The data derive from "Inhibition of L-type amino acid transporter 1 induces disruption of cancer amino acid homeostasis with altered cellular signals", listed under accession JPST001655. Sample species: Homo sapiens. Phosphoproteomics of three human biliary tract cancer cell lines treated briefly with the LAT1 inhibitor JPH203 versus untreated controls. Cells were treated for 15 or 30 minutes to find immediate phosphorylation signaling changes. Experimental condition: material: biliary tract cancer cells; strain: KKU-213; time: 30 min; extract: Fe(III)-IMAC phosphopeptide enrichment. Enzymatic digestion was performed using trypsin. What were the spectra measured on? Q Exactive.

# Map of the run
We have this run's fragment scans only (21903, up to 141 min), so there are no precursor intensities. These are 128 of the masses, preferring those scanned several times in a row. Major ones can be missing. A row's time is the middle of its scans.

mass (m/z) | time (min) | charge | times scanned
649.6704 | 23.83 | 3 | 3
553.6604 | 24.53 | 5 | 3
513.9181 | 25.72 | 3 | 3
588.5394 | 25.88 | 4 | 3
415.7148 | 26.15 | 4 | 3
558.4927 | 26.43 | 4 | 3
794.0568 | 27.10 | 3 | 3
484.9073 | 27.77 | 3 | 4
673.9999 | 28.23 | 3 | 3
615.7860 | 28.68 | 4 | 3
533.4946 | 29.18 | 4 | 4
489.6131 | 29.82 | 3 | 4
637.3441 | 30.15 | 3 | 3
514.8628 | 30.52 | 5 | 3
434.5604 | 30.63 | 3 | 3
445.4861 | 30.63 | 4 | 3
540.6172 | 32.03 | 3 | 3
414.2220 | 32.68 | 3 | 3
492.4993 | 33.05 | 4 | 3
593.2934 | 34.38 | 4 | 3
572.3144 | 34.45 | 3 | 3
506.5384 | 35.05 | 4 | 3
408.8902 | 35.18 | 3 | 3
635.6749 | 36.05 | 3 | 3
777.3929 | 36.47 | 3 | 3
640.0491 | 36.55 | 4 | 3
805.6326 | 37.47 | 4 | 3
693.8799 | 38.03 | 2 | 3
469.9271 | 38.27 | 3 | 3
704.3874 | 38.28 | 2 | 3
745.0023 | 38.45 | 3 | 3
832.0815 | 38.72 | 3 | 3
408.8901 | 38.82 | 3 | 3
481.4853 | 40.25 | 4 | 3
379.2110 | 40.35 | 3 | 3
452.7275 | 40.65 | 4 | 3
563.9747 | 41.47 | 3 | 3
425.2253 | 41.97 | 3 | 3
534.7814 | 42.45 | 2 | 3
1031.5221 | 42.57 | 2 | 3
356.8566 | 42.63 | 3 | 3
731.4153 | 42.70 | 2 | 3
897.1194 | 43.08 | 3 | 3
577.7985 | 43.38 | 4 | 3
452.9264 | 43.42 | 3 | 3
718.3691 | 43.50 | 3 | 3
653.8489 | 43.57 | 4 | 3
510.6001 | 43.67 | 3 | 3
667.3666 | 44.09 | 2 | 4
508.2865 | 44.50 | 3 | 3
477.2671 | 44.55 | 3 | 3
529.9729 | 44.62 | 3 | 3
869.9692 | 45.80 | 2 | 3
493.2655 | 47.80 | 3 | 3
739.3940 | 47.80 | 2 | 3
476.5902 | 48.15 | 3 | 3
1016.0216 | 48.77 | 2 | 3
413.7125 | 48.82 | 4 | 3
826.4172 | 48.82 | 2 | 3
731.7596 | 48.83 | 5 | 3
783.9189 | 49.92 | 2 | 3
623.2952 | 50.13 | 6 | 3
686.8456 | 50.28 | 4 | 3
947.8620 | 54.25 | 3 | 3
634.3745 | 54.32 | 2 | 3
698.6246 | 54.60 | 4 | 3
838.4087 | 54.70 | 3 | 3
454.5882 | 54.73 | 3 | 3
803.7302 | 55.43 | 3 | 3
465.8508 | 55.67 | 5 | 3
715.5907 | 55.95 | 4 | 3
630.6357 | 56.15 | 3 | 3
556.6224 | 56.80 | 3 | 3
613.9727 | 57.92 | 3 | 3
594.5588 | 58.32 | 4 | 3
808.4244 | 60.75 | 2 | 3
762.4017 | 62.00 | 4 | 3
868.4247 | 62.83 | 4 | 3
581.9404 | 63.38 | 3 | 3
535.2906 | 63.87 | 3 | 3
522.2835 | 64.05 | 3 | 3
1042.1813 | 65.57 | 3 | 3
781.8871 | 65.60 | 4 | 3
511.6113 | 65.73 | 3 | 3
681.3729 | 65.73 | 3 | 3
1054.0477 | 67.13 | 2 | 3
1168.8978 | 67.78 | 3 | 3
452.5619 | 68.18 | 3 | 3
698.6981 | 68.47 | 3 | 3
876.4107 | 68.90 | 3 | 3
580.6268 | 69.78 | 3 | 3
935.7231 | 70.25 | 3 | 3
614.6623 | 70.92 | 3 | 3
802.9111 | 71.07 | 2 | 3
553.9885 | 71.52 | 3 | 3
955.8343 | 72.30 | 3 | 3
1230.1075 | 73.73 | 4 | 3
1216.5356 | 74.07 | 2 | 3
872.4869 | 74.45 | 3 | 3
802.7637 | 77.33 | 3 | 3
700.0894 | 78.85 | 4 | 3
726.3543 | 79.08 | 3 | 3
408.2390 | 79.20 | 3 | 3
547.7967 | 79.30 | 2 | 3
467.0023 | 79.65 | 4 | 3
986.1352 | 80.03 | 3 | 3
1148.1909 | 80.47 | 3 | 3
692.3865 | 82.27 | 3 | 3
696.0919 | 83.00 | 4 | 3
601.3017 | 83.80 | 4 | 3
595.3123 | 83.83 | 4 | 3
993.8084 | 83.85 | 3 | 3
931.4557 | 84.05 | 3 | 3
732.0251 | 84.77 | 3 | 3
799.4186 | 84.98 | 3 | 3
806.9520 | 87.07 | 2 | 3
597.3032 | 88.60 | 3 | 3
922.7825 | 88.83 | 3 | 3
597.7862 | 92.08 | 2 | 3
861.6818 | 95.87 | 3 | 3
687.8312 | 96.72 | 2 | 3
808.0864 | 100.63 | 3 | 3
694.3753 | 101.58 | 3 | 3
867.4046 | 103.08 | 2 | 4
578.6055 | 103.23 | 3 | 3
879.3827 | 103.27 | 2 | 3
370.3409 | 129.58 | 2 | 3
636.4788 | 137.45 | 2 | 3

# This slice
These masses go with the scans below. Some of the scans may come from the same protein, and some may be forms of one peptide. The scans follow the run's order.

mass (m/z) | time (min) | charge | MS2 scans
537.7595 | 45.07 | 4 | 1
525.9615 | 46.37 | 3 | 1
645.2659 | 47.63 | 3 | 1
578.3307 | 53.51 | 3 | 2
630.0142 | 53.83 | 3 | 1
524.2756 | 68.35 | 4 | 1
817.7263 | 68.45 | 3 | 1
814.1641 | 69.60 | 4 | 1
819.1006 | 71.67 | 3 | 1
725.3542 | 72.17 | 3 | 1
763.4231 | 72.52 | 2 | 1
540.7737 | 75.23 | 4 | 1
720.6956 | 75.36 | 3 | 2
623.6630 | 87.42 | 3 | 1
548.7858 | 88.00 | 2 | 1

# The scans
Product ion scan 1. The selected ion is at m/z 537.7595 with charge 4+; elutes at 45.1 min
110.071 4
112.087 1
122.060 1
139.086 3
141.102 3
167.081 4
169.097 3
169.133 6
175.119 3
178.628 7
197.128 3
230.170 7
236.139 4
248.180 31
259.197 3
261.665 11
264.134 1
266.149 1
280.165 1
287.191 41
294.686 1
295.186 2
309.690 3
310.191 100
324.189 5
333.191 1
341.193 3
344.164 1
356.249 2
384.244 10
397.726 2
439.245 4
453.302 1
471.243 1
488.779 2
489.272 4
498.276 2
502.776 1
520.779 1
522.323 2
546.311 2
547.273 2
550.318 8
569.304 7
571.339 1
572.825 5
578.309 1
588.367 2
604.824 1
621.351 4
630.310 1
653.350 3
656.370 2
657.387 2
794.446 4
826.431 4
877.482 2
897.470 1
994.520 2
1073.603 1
Interpretation: unknown

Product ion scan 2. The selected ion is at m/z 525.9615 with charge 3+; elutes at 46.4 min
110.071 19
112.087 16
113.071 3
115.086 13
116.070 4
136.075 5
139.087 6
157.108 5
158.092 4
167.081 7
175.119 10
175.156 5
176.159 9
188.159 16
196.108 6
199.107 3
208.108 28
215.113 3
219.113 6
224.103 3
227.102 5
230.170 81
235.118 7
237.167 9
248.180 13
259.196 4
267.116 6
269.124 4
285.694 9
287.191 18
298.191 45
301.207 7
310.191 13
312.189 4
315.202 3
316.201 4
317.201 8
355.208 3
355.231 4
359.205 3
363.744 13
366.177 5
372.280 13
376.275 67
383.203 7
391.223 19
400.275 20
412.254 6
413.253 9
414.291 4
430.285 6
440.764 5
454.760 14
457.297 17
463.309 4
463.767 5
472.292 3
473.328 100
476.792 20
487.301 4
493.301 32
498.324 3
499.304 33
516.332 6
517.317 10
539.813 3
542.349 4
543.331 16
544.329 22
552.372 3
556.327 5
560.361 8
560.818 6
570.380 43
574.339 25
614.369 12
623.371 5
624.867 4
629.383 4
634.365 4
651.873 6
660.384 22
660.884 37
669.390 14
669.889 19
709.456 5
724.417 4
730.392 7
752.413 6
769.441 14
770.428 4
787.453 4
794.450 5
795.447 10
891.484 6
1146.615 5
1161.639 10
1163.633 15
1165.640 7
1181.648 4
Interpretation: [+229.1629]-GLGS[+79.9663]PERPPK[+229.1629]
Certainty: firm, 99%
Other contenders: none
Protein: Coiled-coil domain-containing protein 86 (CCDC86, Q9H6F5)
Peak annotations: 376.275 y1+, 473.328 y2+, 237.167 y2++, 570.380 y3+, 285.694 y3++, 363.744 y4++, 476.792 y6++, 287.191 b1+, 400.275 b2+, 457.297 b3+, 552.372 y3-H2O+, 709.456 y4-NH3+, 355.231 y4-NH3++, 539.813 y8-H3PO4++, 623.371 b5-H3PO4+, 752.413 b6-H3PO4+, 454.760 b7-H3PO4++, 259.196 a1+, 372.280 a2+, 493.301 prec-H3PO4+++, 383.203 int PER, 112.087 imm R-NH3, 230.170 intact tag

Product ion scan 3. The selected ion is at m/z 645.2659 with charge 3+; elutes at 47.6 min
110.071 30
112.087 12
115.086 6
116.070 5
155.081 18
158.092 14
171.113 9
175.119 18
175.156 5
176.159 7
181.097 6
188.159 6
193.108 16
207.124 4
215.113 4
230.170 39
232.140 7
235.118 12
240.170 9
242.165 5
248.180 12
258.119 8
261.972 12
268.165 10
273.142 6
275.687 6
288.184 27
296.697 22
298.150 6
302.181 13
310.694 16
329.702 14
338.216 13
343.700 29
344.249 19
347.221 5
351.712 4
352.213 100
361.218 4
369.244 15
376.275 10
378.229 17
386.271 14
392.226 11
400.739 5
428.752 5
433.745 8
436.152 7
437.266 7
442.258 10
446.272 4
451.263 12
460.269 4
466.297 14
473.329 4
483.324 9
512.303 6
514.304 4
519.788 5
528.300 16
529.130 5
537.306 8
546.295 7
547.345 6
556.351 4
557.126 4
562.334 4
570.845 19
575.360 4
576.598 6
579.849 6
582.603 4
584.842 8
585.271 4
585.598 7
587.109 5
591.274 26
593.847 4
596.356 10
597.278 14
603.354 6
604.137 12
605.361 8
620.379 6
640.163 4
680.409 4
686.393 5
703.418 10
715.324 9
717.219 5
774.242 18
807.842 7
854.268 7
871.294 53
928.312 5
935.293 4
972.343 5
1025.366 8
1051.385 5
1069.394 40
Interpretation: none found

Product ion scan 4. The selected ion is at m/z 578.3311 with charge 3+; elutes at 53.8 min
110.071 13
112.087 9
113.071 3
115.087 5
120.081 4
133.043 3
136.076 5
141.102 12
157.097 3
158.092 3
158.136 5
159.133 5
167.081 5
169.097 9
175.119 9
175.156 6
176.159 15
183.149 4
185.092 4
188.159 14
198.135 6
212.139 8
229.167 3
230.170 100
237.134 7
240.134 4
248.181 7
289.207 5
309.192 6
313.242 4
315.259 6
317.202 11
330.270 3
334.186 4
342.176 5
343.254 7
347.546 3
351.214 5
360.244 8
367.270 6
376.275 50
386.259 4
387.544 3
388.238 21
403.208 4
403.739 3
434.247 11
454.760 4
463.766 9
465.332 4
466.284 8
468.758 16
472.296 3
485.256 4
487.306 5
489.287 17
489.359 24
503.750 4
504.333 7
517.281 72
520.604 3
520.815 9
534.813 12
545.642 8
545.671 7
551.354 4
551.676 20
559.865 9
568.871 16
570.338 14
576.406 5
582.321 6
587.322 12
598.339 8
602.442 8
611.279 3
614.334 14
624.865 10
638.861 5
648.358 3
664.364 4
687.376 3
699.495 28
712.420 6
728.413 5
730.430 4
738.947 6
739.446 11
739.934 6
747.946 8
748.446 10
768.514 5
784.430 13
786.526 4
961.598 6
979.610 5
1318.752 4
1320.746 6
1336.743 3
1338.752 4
Interpretation: [+229.1629]-SAEPPRS[+79.9663]PLLK[+229.1629]
Certainty: firm, 99%
Other contenders: none
Protein: Microtubule-associated serine/threonine-protein kinase 2 (MAST2, Q6P0Q8) (or a close relative)
Peak annotations: 376.275 y1+, 489.359 y2+, 602.442 y3+, 699.495 y4+, 317.202 b1+, 388.238 b2+, 517.281 b3+, 614.334 b4+, 434.247 b6++, 768.514 y5-H3PO4+, 559.865 y8-H3PO4++, 664.364 y9-H2O++, 468.758 b7-H3PO4++, 289.207 a1+, 360.244 a2+, 489.287 a3+, 545.671 prec-H3PO4+++, 351.214 int PPR, 112.087 imm R-NH3, 230.170 intact tag

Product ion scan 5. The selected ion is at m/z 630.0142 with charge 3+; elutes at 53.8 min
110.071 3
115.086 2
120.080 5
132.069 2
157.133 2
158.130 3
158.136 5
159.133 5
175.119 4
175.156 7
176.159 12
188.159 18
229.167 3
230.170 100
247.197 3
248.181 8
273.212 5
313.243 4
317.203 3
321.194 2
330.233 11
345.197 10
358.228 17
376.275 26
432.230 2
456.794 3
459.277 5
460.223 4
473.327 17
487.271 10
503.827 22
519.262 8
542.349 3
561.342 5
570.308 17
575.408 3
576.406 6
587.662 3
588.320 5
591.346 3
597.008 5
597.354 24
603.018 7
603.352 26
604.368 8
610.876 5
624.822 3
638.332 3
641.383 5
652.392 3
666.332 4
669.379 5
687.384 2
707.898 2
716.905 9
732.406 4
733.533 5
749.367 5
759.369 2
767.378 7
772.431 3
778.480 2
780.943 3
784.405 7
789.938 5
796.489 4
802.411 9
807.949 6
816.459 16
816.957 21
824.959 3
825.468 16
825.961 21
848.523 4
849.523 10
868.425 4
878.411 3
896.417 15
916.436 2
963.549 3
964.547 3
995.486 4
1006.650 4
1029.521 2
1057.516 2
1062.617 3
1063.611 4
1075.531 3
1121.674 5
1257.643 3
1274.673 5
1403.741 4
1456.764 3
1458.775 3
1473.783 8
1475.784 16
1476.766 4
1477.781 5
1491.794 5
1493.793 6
Interpretation: [+229.1629]-QET[+79.9663]VDC[+57.0215]LK[+229.1629]K[+229.1629]
Certainty: firm, 99%
Other contenders: none
Protein: Isoform Delta 12 of Calcium/calmodulin-dependent protein kinase type II subunit delta (CAMK2D, Q13557-12) (or a close relative)
Peak annotations: 376.275 y1+, 733.533 y2+, 1006.650 y4+, 503.827 y4++, 1121.674 y5+, 561.342 y5++, 610.876 y6++, 358.228 b1+, 487.271 b2+, 652.392 y7-H3PO4++, 570.308 b3-H3PO4+, 669.379 b4-H3PO4+, 784.405 b5-H3PO4+, 1057.516 b7-H3PO4+, 707.898 b8-H3PO4++, 330.233 a1+, 459.277 a2+, 597.354 prec-H3PO4+++, 230.170 intact tag

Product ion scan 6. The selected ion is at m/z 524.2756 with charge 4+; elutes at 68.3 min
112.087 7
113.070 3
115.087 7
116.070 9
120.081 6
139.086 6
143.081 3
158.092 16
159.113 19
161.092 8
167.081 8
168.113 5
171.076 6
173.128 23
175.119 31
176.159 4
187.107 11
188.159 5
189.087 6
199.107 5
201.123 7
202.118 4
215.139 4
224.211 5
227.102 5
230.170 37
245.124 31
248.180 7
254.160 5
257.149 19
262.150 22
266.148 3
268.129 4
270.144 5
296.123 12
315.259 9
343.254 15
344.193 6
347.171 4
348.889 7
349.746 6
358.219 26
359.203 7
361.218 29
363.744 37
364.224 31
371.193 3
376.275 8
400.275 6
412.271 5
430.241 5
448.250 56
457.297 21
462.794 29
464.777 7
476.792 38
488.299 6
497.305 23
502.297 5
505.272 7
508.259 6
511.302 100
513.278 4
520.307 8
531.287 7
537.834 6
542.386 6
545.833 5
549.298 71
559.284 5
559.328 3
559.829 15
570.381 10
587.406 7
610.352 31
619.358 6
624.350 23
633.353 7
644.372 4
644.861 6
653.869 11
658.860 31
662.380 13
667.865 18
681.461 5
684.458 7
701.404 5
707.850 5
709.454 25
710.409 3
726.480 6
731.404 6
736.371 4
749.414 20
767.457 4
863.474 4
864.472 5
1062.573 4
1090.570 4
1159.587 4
Interpretation: [+229.1629]-LGGLRPES[+79.9663]PESLTSVSR
Certainty: firm, 99%
Other contenders: none
Protein: Coiled-coil domain-containing protein 86 (CCDC86, Q9H6F5)
Peak annotations: 175.119 y1+, 262.150 y2+, 361.218 y3+, 448.250 y4+, 549.298 y5+, 662.380 y6+, 749.414 y7+, 343.254 b1+, 400.275 b2+, 457.297 b3+, 570.381 b4+, 726.480 b5+, 363.744 b5++, 412.271 b6++, 476.792 b7++, 158.092 y1-NH3+, 245.124 y2-NH3+, 344.193 y3-NH3+, 430.241 y4-H2O+, 531.287 y5-H2O+, 266.148 y5-H2O++, 644.372 y6-H2O+, 731.404 y7-H2O+, 709.454 b5-NH3+, 511.302 b8-H3PO4++, 559.829 b9-H3PO4++, 624.350 b10-H3PO4++, 667.865 b11-H3PO4++, 707.850 b11-H2O++, 315.259 a1+, 542.386 a4+, 159.113 int SV-CO, 161.092 int TS-CO, 171.076 int TS-H2O, 173.128 int SL-CO, 187.107 int SV, 189.087 int TS, 199.107 int PE-CO, 201.123 int SL, 215.139 int LT, 227.102 int PE, 254.160 int RP, 112.087 imm R-NH3, 230.170 intact tag

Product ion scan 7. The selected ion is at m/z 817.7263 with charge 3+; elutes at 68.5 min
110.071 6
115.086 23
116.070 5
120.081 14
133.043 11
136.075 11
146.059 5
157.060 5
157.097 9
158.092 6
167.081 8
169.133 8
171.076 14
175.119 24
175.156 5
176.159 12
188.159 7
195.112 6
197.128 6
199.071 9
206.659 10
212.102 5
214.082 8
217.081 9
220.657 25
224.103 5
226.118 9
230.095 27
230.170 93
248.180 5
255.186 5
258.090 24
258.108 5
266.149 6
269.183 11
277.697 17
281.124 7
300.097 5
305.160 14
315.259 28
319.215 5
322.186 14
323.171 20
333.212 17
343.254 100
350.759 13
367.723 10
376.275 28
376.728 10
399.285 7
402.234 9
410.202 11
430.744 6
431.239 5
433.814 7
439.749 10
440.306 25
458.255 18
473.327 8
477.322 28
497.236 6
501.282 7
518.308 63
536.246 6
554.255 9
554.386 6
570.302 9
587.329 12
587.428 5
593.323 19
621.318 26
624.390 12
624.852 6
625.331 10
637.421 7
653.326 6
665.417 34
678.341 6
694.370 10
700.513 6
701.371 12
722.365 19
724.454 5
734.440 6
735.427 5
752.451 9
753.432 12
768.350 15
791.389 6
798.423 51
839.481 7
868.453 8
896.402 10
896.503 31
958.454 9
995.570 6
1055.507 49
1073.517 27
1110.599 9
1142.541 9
Interpretation: [+229.1629]-LPPQSSGVDTSPC[+57.0215]PNS[+79.9663]PVFR
Certainty: firm, 99%
Other contenders: none
Protein: Breast cancer anti-estrogen resistance protein 3 (BCAR3, O75815)
Peak annotations: 175.119 y1+, 322.186 y2+, 518.308 y4+, 896.402 y7+, 343.254 b1+, 440.306 b2+, 665.417 b4+, 752.451 b5+, 839.481 b6+, 896.503 b7+, 995.570 b8+, 1110.599 b9+, 158.092 y1-NH3+, 305.160 y2-NH3+, 501.282 y4-NH3+, 587.329 y5-H3PO4+, 701.371 y6-H3PO4+, 798.423 y7-H3PO4+, 958.454 y8-H3PO4+, 1055.507 y9-H3PO4+, 1142.541 y10-H3PO4+, 734.440 b5-H2O+, 735.427 b5-NH3+, 315.259 a1+, 637.421 a4+, 724.454 a5+, 323.171 int PPQ, 410.202 int PPQS, 497.236 int PPQSS, 554.255 int PPQSSG, 120.081 imm F, 133.043 imm C(cam), 230.170 intact tag

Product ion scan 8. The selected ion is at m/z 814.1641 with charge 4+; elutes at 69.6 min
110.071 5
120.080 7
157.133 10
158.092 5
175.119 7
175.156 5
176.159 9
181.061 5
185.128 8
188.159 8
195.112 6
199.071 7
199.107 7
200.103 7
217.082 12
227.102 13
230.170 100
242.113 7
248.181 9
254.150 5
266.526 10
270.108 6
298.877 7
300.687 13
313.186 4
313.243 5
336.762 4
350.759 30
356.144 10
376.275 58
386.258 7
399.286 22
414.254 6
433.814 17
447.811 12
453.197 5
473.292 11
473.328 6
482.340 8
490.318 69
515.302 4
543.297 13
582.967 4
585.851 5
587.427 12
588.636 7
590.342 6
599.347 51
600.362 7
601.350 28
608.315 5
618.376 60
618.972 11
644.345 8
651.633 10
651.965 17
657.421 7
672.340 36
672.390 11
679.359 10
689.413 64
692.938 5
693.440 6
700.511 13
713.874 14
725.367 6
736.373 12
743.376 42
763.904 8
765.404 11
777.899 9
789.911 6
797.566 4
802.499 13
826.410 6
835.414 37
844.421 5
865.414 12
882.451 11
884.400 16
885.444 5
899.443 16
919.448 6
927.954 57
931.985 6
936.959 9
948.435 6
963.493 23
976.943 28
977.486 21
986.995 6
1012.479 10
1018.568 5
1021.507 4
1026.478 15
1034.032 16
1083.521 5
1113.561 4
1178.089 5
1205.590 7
Interpretation: [+229.1629]-PSEEAPK[+229.1629]C[+57.0215]S[+79.9663]QDQGVLASELAQNK[+229.1629]
Certainty: firm, 99%
Other contenders: none
Protein: Coiled-coil domain-containing protein 86 (CCDC86, Q9H6F5)
Peak annotations: 376.275 y1+, 490.318 y2+, 618.376 y3+, 689.413 y4+, 802.499 y5+, 1018.568 y7+, 414.254 b2+, 543.297 b3+, 672.340 b4+, 743.376 b5+, 599.347 b7++, 679.359 b8++, 884.400 b11++, 948.435 b12++, 976.943 b13++, 1026.478 b14++, 473.292 y2-NH3+, 600.362 y3-H2O+, 601.350 y3-NH3+, 672.390 y4-NH3+, 725.367 b5-H2O+, 590.342 b7-H2O++, 713.874 b9-H3PO4++, 777.899 b10-H3PO4++, 835.414 b11-H3PO4++, 899.443 b12-H3PO4++, 927.954 b13-H3PO4++, 977.486 b14-H3PO4++, 1034.032 b15-H3PO4++, 386.258 a2+, 515.302 a3+, 644.345 a4+, 157.133 int LA-CO, 185.128 int LA, 199.071 int SE-H2O, 200.103 int AQ, 217.082 int SE, 313.186 int LAQ, 230.170 intact tag

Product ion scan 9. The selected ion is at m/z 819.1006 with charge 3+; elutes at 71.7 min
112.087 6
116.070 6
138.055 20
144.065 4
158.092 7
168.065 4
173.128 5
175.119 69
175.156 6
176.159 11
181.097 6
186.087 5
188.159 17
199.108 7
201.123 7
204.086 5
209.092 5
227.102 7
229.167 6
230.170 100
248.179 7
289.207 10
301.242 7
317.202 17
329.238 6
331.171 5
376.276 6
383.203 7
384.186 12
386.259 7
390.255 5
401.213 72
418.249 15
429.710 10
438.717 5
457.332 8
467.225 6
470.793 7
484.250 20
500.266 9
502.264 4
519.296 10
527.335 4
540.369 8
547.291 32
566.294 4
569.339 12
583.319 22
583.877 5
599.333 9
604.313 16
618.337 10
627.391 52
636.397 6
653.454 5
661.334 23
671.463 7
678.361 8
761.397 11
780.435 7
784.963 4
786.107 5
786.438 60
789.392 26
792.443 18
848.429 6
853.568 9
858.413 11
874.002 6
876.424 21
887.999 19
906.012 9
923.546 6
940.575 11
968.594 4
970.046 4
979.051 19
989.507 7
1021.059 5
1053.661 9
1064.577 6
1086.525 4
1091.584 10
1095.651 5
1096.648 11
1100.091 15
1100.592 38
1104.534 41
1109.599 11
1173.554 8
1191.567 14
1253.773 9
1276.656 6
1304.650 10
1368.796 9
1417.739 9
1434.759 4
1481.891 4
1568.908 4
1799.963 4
Interpretation: [+229.1629]-STEGGQSLDSLIK[+229.1629]VT[+79.9663]PER
Certainty: firm, 99%
Other contenders: none
Protein: Sciellin (SCEL, O95171)
Peak annotations: 175.119 y1+, 401.213 y3+, 317.202 b1+, 418.249 b2+, 547.291 b3+, 604.313 b4+, 661.334 b5+, 789.392 b6+, 876.424 b7+, 989.507 b8+, 1104.534 b9+, 1191.567 b10+, 1304.650 b11+, 1417.739 b12+, 887.999 b13++, 158.092 y1-NH3+, 383.203 y3-H2O+, 384.186 y3-NH3+, 484.250 y4-H3PO4+, 583.319 y5-H3PO4+, 940.575 y6-H3PO4+, 470.793 y6-H3PO4++, 1053.661 y7-H3PO4+, 527.335 y7-H3PO4++, 583.877 y8-H3PO4++, 1253.773 y9-H3PO4+, 627.391 y9-H3PO4++, 1368.796 y10-H3PO4+, 1481.891 y11-H3PO4+, 1568.908 y12-H3PO4+, 784.963 y12-H3PO4++, 906.012 y15-H3PO4++, 1021.059 y17-H3PO4++, 858.413 b7-H2O+, 1086.525 b9-H2O+, 1173.554 b10-H2O+, 979.051 b15-H3PO4++, 289.207 a1+, 390.255 a2+, 519.296 a3+, 761.397 a6+, 848.429 a7+, 1276.656 a11+, 786.438 prec-H3PO4+++, 173.128 int SL-CO, 186.087 int GQ, 199.108 int PE-CO, 201.123 int SL, 209.092 int PE-H2O, 227.102 int PE, 457.332 int K[+229.1629]V, 671.463 int SLIK[+229.1629], 112.087 imm R-NH3, 230.170 intact tag

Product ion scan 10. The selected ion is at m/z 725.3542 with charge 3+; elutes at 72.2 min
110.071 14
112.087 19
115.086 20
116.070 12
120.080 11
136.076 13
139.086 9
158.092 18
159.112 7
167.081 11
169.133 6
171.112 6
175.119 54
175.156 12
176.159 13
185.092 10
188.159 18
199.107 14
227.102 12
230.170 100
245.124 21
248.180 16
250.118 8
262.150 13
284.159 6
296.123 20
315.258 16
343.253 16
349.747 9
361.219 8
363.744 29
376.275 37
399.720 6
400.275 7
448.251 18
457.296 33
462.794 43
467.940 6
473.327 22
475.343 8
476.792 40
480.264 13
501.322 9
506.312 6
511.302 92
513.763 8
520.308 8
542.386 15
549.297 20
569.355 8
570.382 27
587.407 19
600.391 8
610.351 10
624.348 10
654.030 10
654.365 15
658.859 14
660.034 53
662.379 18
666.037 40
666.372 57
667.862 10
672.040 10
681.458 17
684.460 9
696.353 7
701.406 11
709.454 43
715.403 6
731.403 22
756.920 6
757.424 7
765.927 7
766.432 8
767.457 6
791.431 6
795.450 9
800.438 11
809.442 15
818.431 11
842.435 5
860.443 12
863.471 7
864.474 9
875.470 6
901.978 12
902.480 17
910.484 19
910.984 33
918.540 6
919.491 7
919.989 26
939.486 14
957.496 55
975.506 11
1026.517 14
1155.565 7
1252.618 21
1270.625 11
Relative to scan 6, this peptide measures about 79.97 Da heavier. Shared peaks include scan 6's b5++, b7++, y1+, y2+, y3+, y4+, y5+ and y6+.
Interpretation: [+229.1629]-LGGLRPES[+79.9663]PES[+79.9663]LTSVSR
Certainty: firm, 98%
Other contenders: none
Protein: Coiled-coil domain-containing protein 86 (CCDC86, Q9H6F5)
Peak annotations: 175.119 y1+, 262.150 y2+, 361.219 y3+, 448.251 y4+, 549.297 y5+, 662.379 y6+, 343.253 b1+, 400.275 b2+, 457.296 b3+, 570.382 b4+, 363.744 b5++, 476.792 b7++, 158.092 y1-NH3+, 245.124 y2-NH3+, 731.403 y7-H3PO4+, 860.443 y8-H3PO4+, 957.496 y9-H3PO4+, 709.454 b5-NH3+, 511.302 b8-H3PO4++, 624.348 b10-H3PO4++, 315.258 a1+, 542.386 a4+, 112.087 imm R-NH3, 230.170 intact tag

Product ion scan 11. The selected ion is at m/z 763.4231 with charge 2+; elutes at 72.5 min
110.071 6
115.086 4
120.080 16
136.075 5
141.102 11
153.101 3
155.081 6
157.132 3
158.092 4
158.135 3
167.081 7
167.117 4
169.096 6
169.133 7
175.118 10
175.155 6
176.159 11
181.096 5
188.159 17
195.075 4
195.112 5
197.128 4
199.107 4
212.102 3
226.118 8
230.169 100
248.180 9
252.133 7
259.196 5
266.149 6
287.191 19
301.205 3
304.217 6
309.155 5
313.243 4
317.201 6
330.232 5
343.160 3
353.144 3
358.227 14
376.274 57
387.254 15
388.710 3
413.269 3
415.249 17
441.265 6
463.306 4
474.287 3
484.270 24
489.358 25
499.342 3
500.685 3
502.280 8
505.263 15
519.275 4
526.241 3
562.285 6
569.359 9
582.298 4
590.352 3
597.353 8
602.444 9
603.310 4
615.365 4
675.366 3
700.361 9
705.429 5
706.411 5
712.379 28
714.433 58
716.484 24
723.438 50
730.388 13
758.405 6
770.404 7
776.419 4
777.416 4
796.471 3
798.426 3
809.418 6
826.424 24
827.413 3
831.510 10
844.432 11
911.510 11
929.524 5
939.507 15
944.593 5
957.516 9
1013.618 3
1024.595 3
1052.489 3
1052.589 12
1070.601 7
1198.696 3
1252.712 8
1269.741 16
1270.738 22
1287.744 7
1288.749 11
Interpretation: [+229.1629]-GQS[+79.9663]LDNLIK[+229.1629]
Certainty: firm, 99%
Other contenders: none
Protein: Sciellin (SCEL, O95171)
Peak annotations: 376.274 y1+, 489.358 y2+, 602.444 y3+, 716.484 y4+, 831.510 y5+, 944.593 y6+, 287.191 b1+, 415.249 b2+, 1013.618 y7-H3PO4+, 484.270 b3-H3PO4+, 597.353 b4-H3PO4+, 712.379 b5-H3PO4+, 826.424 b6-H3PO4+, 939.507 b7-H3PO4+, 1052.589 b8-H3PO4+, 259.196 a1+, 387.254 a2+, 714.433 prec-H3PO4++, 343.160 int LDN, 230.169 intact tag

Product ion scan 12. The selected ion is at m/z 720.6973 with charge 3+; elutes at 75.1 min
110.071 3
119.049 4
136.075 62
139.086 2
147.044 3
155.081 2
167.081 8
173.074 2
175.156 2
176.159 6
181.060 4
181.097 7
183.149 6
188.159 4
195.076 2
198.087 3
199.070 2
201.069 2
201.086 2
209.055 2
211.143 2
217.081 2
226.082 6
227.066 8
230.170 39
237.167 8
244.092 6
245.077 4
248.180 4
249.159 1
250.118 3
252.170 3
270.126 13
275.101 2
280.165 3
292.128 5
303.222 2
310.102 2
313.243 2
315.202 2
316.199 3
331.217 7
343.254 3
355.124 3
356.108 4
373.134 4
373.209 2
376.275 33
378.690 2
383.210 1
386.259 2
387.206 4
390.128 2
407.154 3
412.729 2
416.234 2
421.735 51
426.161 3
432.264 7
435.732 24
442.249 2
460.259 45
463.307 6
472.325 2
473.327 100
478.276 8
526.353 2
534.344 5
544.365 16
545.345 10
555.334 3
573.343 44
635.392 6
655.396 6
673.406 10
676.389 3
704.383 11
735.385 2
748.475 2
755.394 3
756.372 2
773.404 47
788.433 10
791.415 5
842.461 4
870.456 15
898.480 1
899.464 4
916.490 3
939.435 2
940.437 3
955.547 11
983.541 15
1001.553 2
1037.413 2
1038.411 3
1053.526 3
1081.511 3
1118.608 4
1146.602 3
Interpretation: [+229.1629]-TEIMS[+79.9663]PLYQDEAPK[+229.1629]
Certainty: firm, 99%
Other contenders: none
Protein: pre-rRNA 2'-O-ribose RNA methyltransferase FTSJ3 (FTSJ3, Q8IY81)
Peak annotations: 376.275 y1+, 473.327 y2+, 237.167 y2++, 544.365 y3+, 673.406 y4+, 788.433 y5+, 916.490 y6+, 331.217 b1+, 460.259 b2+, 573.343 b3+, 704.383 b4+, 1081.511 b7+, 526.353 y3-H2O+, 655.396 y4-H2O+, 898.480 y6-H2O+, 899.464 y6-NH3+, 442.249 b2-H2O+, 555.334 b3-H2O+, 773.404 b5-H3PO4+, 870.456 b6-H3PO4+, 983.541 b7-H3PO4+, 1146.602 b8-H3PO4+, 303.222 a1+, 432.264 a2+, 545.345 a3+, 676.389 a4+, 1053.526 a7+, 183.149 int PL-CO, 201.086 int EA, 211.143 int PL, 217.081 int DE-CO, 227.066 int DE-H2O, 244.092 int QD, 245.077 int DE, 292.128 int YQ, 355.124 int QDE-H2O, 373.134 int QDE, 407.154 int YQD, 136.075 imm Y, 230.170 intact tag

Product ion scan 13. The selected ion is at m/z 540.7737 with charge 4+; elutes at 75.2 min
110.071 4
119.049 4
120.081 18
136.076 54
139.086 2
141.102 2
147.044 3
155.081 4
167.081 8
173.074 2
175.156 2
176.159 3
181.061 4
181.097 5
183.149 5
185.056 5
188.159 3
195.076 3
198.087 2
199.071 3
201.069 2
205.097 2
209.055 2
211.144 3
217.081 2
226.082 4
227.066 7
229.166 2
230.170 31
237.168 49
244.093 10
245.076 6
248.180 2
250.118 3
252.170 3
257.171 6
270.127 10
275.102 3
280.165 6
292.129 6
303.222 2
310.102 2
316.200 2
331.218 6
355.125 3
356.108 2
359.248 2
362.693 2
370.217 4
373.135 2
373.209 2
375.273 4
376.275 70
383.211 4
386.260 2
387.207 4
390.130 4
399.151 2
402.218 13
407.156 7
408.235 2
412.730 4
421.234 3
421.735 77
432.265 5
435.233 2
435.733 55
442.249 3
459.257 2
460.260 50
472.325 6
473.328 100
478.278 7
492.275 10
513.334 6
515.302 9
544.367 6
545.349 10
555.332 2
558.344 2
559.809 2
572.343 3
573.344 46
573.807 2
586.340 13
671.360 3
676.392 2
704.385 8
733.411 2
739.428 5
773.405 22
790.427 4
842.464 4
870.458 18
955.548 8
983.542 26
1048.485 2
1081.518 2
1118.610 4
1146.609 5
The same neutral mass as scan 12, at another charge and at about the same time. Shared peaks include that scan's b2+, b3+, b4+, b7+, y1+, y2+, y2++ and y3+.
Interpretation: [+229.1629]-TEIMS[+79.9663]PLYQDEAPK[+229.1629]
Certainty: firm, 99%
Other contenders: none
Protein: pre-rRNA 2'-O-ribose RNA methyltransferase FTSJ3 (FTSJ3, Q8IY81)
Peak annotations: 376.275 y1+, 473.328 y2+, 237.168 y2++, 544.367 y3+, 331.218 b1+, 460.260 b2+, 573.344 b3+, 704.385 b4+, 1081.518 b7+, 359.248 y1-NH3+, 442.249 b2-H2O+, 555.332 b3-H2O+, 773.405 b5-H3PO4+, 870.458 b6-H3PO4+, 983.542 b7-H3PO4+, 1146.609 b8-H3PO4+, 303.222 a1+, 432.265 a2+, 545.349 a3+, 676.392 a4+, 183.149 int PL-CO, 211.144 int PL, 217.081 int DE-CO, 227.066 int DE-H2O, 244.093 int QD, 245.076 int DE, 292.129 int YQ, 355.125 int QDE-H2O, 373.135 int QDE, 407.156 int YQD, 136.076 imm Y, 230.170 intact tag

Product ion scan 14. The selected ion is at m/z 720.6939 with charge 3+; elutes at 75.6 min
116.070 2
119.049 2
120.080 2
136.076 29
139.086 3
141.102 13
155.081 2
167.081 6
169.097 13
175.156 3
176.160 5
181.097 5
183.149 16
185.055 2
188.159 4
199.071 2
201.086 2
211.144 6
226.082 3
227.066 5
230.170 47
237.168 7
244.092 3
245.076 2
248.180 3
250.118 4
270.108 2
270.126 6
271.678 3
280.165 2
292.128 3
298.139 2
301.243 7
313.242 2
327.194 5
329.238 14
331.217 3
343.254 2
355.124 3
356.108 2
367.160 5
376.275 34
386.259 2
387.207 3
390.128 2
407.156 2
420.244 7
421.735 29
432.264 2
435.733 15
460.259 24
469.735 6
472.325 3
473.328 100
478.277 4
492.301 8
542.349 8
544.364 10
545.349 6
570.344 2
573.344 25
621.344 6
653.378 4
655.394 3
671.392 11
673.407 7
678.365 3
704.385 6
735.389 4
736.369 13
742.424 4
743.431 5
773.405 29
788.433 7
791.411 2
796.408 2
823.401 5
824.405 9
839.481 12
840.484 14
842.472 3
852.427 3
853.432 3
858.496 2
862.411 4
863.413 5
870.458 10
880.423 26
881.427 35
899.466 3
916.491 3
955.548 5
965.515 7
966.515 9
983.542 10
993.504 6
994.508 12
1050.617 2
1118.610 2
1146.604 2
The same neutral mass as scan 13, in a different charge state and at about the same time. Shared peaks include that scan's b1+, b2+, b3+, b4+, y1+, y2+, y2++ and y3+.
Interpretation: [+229.1629]-TEIMS[+79.9663]PLYQDEAPK[+229.1629]
Certainty: firm, 99%
Other contenders: none
Protein: pre-rRNA 2'-O-ribose RNA methyltransferase FTSJ3 (FTSJ3, Q8IY81)
Peak annotations: 376.275 y1+, 473.328 y2+, 237.168 y2++, 544.364 y3+, 673.407 y4+, 788.433 y5+, 916.491 y6+, 331.217 b1+, 460.259 b2+, 573.344 b3+, 704.385 b4+, 655.394 y4-H2O+, 899.466 y6-NH3+, 773.405 b5-H3PO4+, 870.458 b6-H3PO4+, 983.542 b7-H3PO4+, 1146.604 b8-H3PO4+, 432.264 a2+, 545.349 a3+, 298.139 int EAP, 407.156 int YQD, 136.076 imm Y, 230.170 intact tag

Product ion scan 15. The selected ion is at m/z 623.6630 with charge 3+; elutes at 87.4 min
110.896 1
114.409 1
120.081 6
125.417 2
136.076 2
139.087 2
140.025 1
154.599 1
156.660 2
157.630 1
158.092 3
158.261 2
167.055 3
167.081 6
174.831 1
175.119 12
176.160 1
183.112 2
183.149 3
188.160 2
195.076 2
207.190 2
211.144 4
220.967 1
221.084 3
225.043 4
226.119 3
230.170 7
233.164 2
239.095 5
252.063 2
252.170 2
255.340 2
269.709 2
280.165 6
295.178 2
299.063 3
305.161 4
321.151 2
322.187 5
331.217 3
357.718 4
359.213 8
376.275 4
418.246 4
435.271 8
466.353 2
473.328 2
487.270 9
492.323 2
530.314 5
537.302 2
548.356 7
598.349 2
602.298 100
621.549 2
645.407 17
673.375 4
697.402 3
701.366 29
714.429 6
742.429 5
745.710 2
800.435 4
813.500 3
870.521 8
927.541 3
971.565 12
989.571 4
Interpretation: [+229.1629]-EQDVVTGVS[+79.9663]PLLFR
Certainty: firm, 99%
Other contenders: none
Protein: Microtubule-associated serine/threonine-protein kinase 2 (MAST2, Q6P0Q8)
Peak annotations: 175.119 y1+, 322.187 y2+, 435.271 y3+, 548.356 y4+, 645.407 y5+, 359.213 b1+, 487.270 b2+, 602.298 b3+, 701.366 b4+, 800.435 b5+, 158.092 y1-NH3+, 305.161 y2-NH3+, 418.246 y3-NH3+, 714.429 y6-H3PO4+, 357.718 y6-H3PO4++, 813.500 y7-H3PO4+, 870.521 y8-H3PO4+, 971.565 y9-H3PO4+, 331.217 a1+, 673.375 a4+, 183.149 int PL-CO, 211.144 int PL, 120.081 imm F, 230.170 intact tag

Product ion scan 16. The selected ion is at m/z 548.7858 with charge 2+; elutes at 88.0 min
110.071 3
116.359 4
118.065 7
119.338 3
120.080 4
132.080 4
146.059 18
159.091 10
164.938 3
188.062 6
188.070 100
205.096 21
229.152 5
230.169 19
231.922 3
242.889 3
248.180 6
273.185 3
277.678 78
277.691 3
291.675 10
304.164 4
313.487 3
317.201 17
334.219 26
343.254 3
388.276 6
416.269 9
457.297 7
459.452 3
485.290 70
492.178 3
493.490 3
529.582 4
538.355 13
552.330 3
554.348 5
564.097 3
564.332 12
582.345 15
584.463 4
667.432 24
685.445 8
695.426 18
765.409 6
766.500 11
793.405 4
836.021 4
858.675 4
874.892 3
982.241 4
Interpretation: [+229.1629]-SVS[+79.9663]PLVW
Certainty: firm, 99%
Other contenders: none
Protein: SLAIN motif-containing protein 2 (SLAIN2, Q9P270)
Peak annotations: 205.096 y1+, 304.164 y2+, 317.201 b1+, 416.269 b2+, 793.405 b5+, 485.290 b3-H3PO4+, 582.345 b4-H3PO4+, 695.426 b5-H3PO4+, 388.276 a2+, 765.409 a5+, 159.091 imm W, 230.169 intact tag

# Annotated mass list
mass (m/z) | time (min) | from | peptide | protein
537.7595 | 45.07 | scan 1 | not assigned | -
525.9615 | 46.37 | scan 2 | [+229.1629]-GLGS[+79.9663]PERPPK[+229.1629] | CCDC86
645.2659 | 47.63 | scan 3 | not assigned | -
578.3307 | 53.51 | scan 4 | [+229.1629]-SAEPPRS[+79.9663]PLLK[+229.1629] | MAST2 (or a close relative)
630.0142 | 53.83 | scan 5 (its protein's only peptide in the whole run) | [+229.1629]-QET[+79.9663]VDC[+57.0215]LK[+229.1629]K[+229.1629] | CAMK2D (or a close relative) (rests on one peptide)
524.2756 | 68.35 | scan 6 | [+229.1629]-LGGLRPES[+79.9663]PESLTSVSR | CCDC86
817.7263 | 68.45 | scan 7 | [+229.1629]-LPPQSSGVDTSPC[+57.0215]PNS[+79.9663]PVFR | BCAR3
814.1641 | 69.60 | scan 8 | [+229.1629]-PSEEAPK[+229.1629]C[+57.0215]S[+79.9663]QDQGVLASELAQNK[+229.1629] | CCDC86
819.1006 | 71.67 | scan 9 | [+229.1629]-STEGGQSLDSLIK[+229.1629]VT[+79.9663]PER | SCEL
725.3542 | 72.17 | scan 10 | [+229.1629]-LGGLRPES[+79.9663]PES[+79.9663]LTSVSR | CCDC86
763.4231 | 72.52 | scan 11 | [+229.1629]-GQS[+79.9663]LDNLIK[+229.1629] | SCEL
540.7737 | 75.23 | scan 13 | [+229.1629]-TEIMS[+79.9663]PLYQDEAPK[+229.1629] | FTSJ3
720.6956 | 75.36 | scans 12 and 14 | [+229.1629]-TEIMS[+79.9663]PLYQDEAPK[+229.1629] | FTSJ3
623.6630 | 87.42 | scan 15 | [+229.1629]-EQDVVTGVS[+79.9663]PLLFR | MAST2
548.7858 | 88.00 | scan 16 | [+229.1629]-SVS[+79.9663]PLVW | SLAIN2

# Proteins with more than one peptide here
- Scans 2, 6, 8 and 10: 3 peptides of Coiled-coil domain-containing protein 86 (CCDC86, Q9H6F5). These scans cover residues 11-27, 55-64 and 120-142 of its 360 residues.
- Scans 4 and 15: 2 peptides of Microtubule-associated serine/threonine-protein kinase 2 (MAST2, Q6P0Q8). These scans cover residues 58-71 and 1393-1403 of its 1798 residues. 1 of the peptides could also come from a close relative.
- Scans 9 and 11: 2 peptides of Sciellin (SCEL, O95171). These scans cover residues 387-395 and 423-440 of its 688 residues.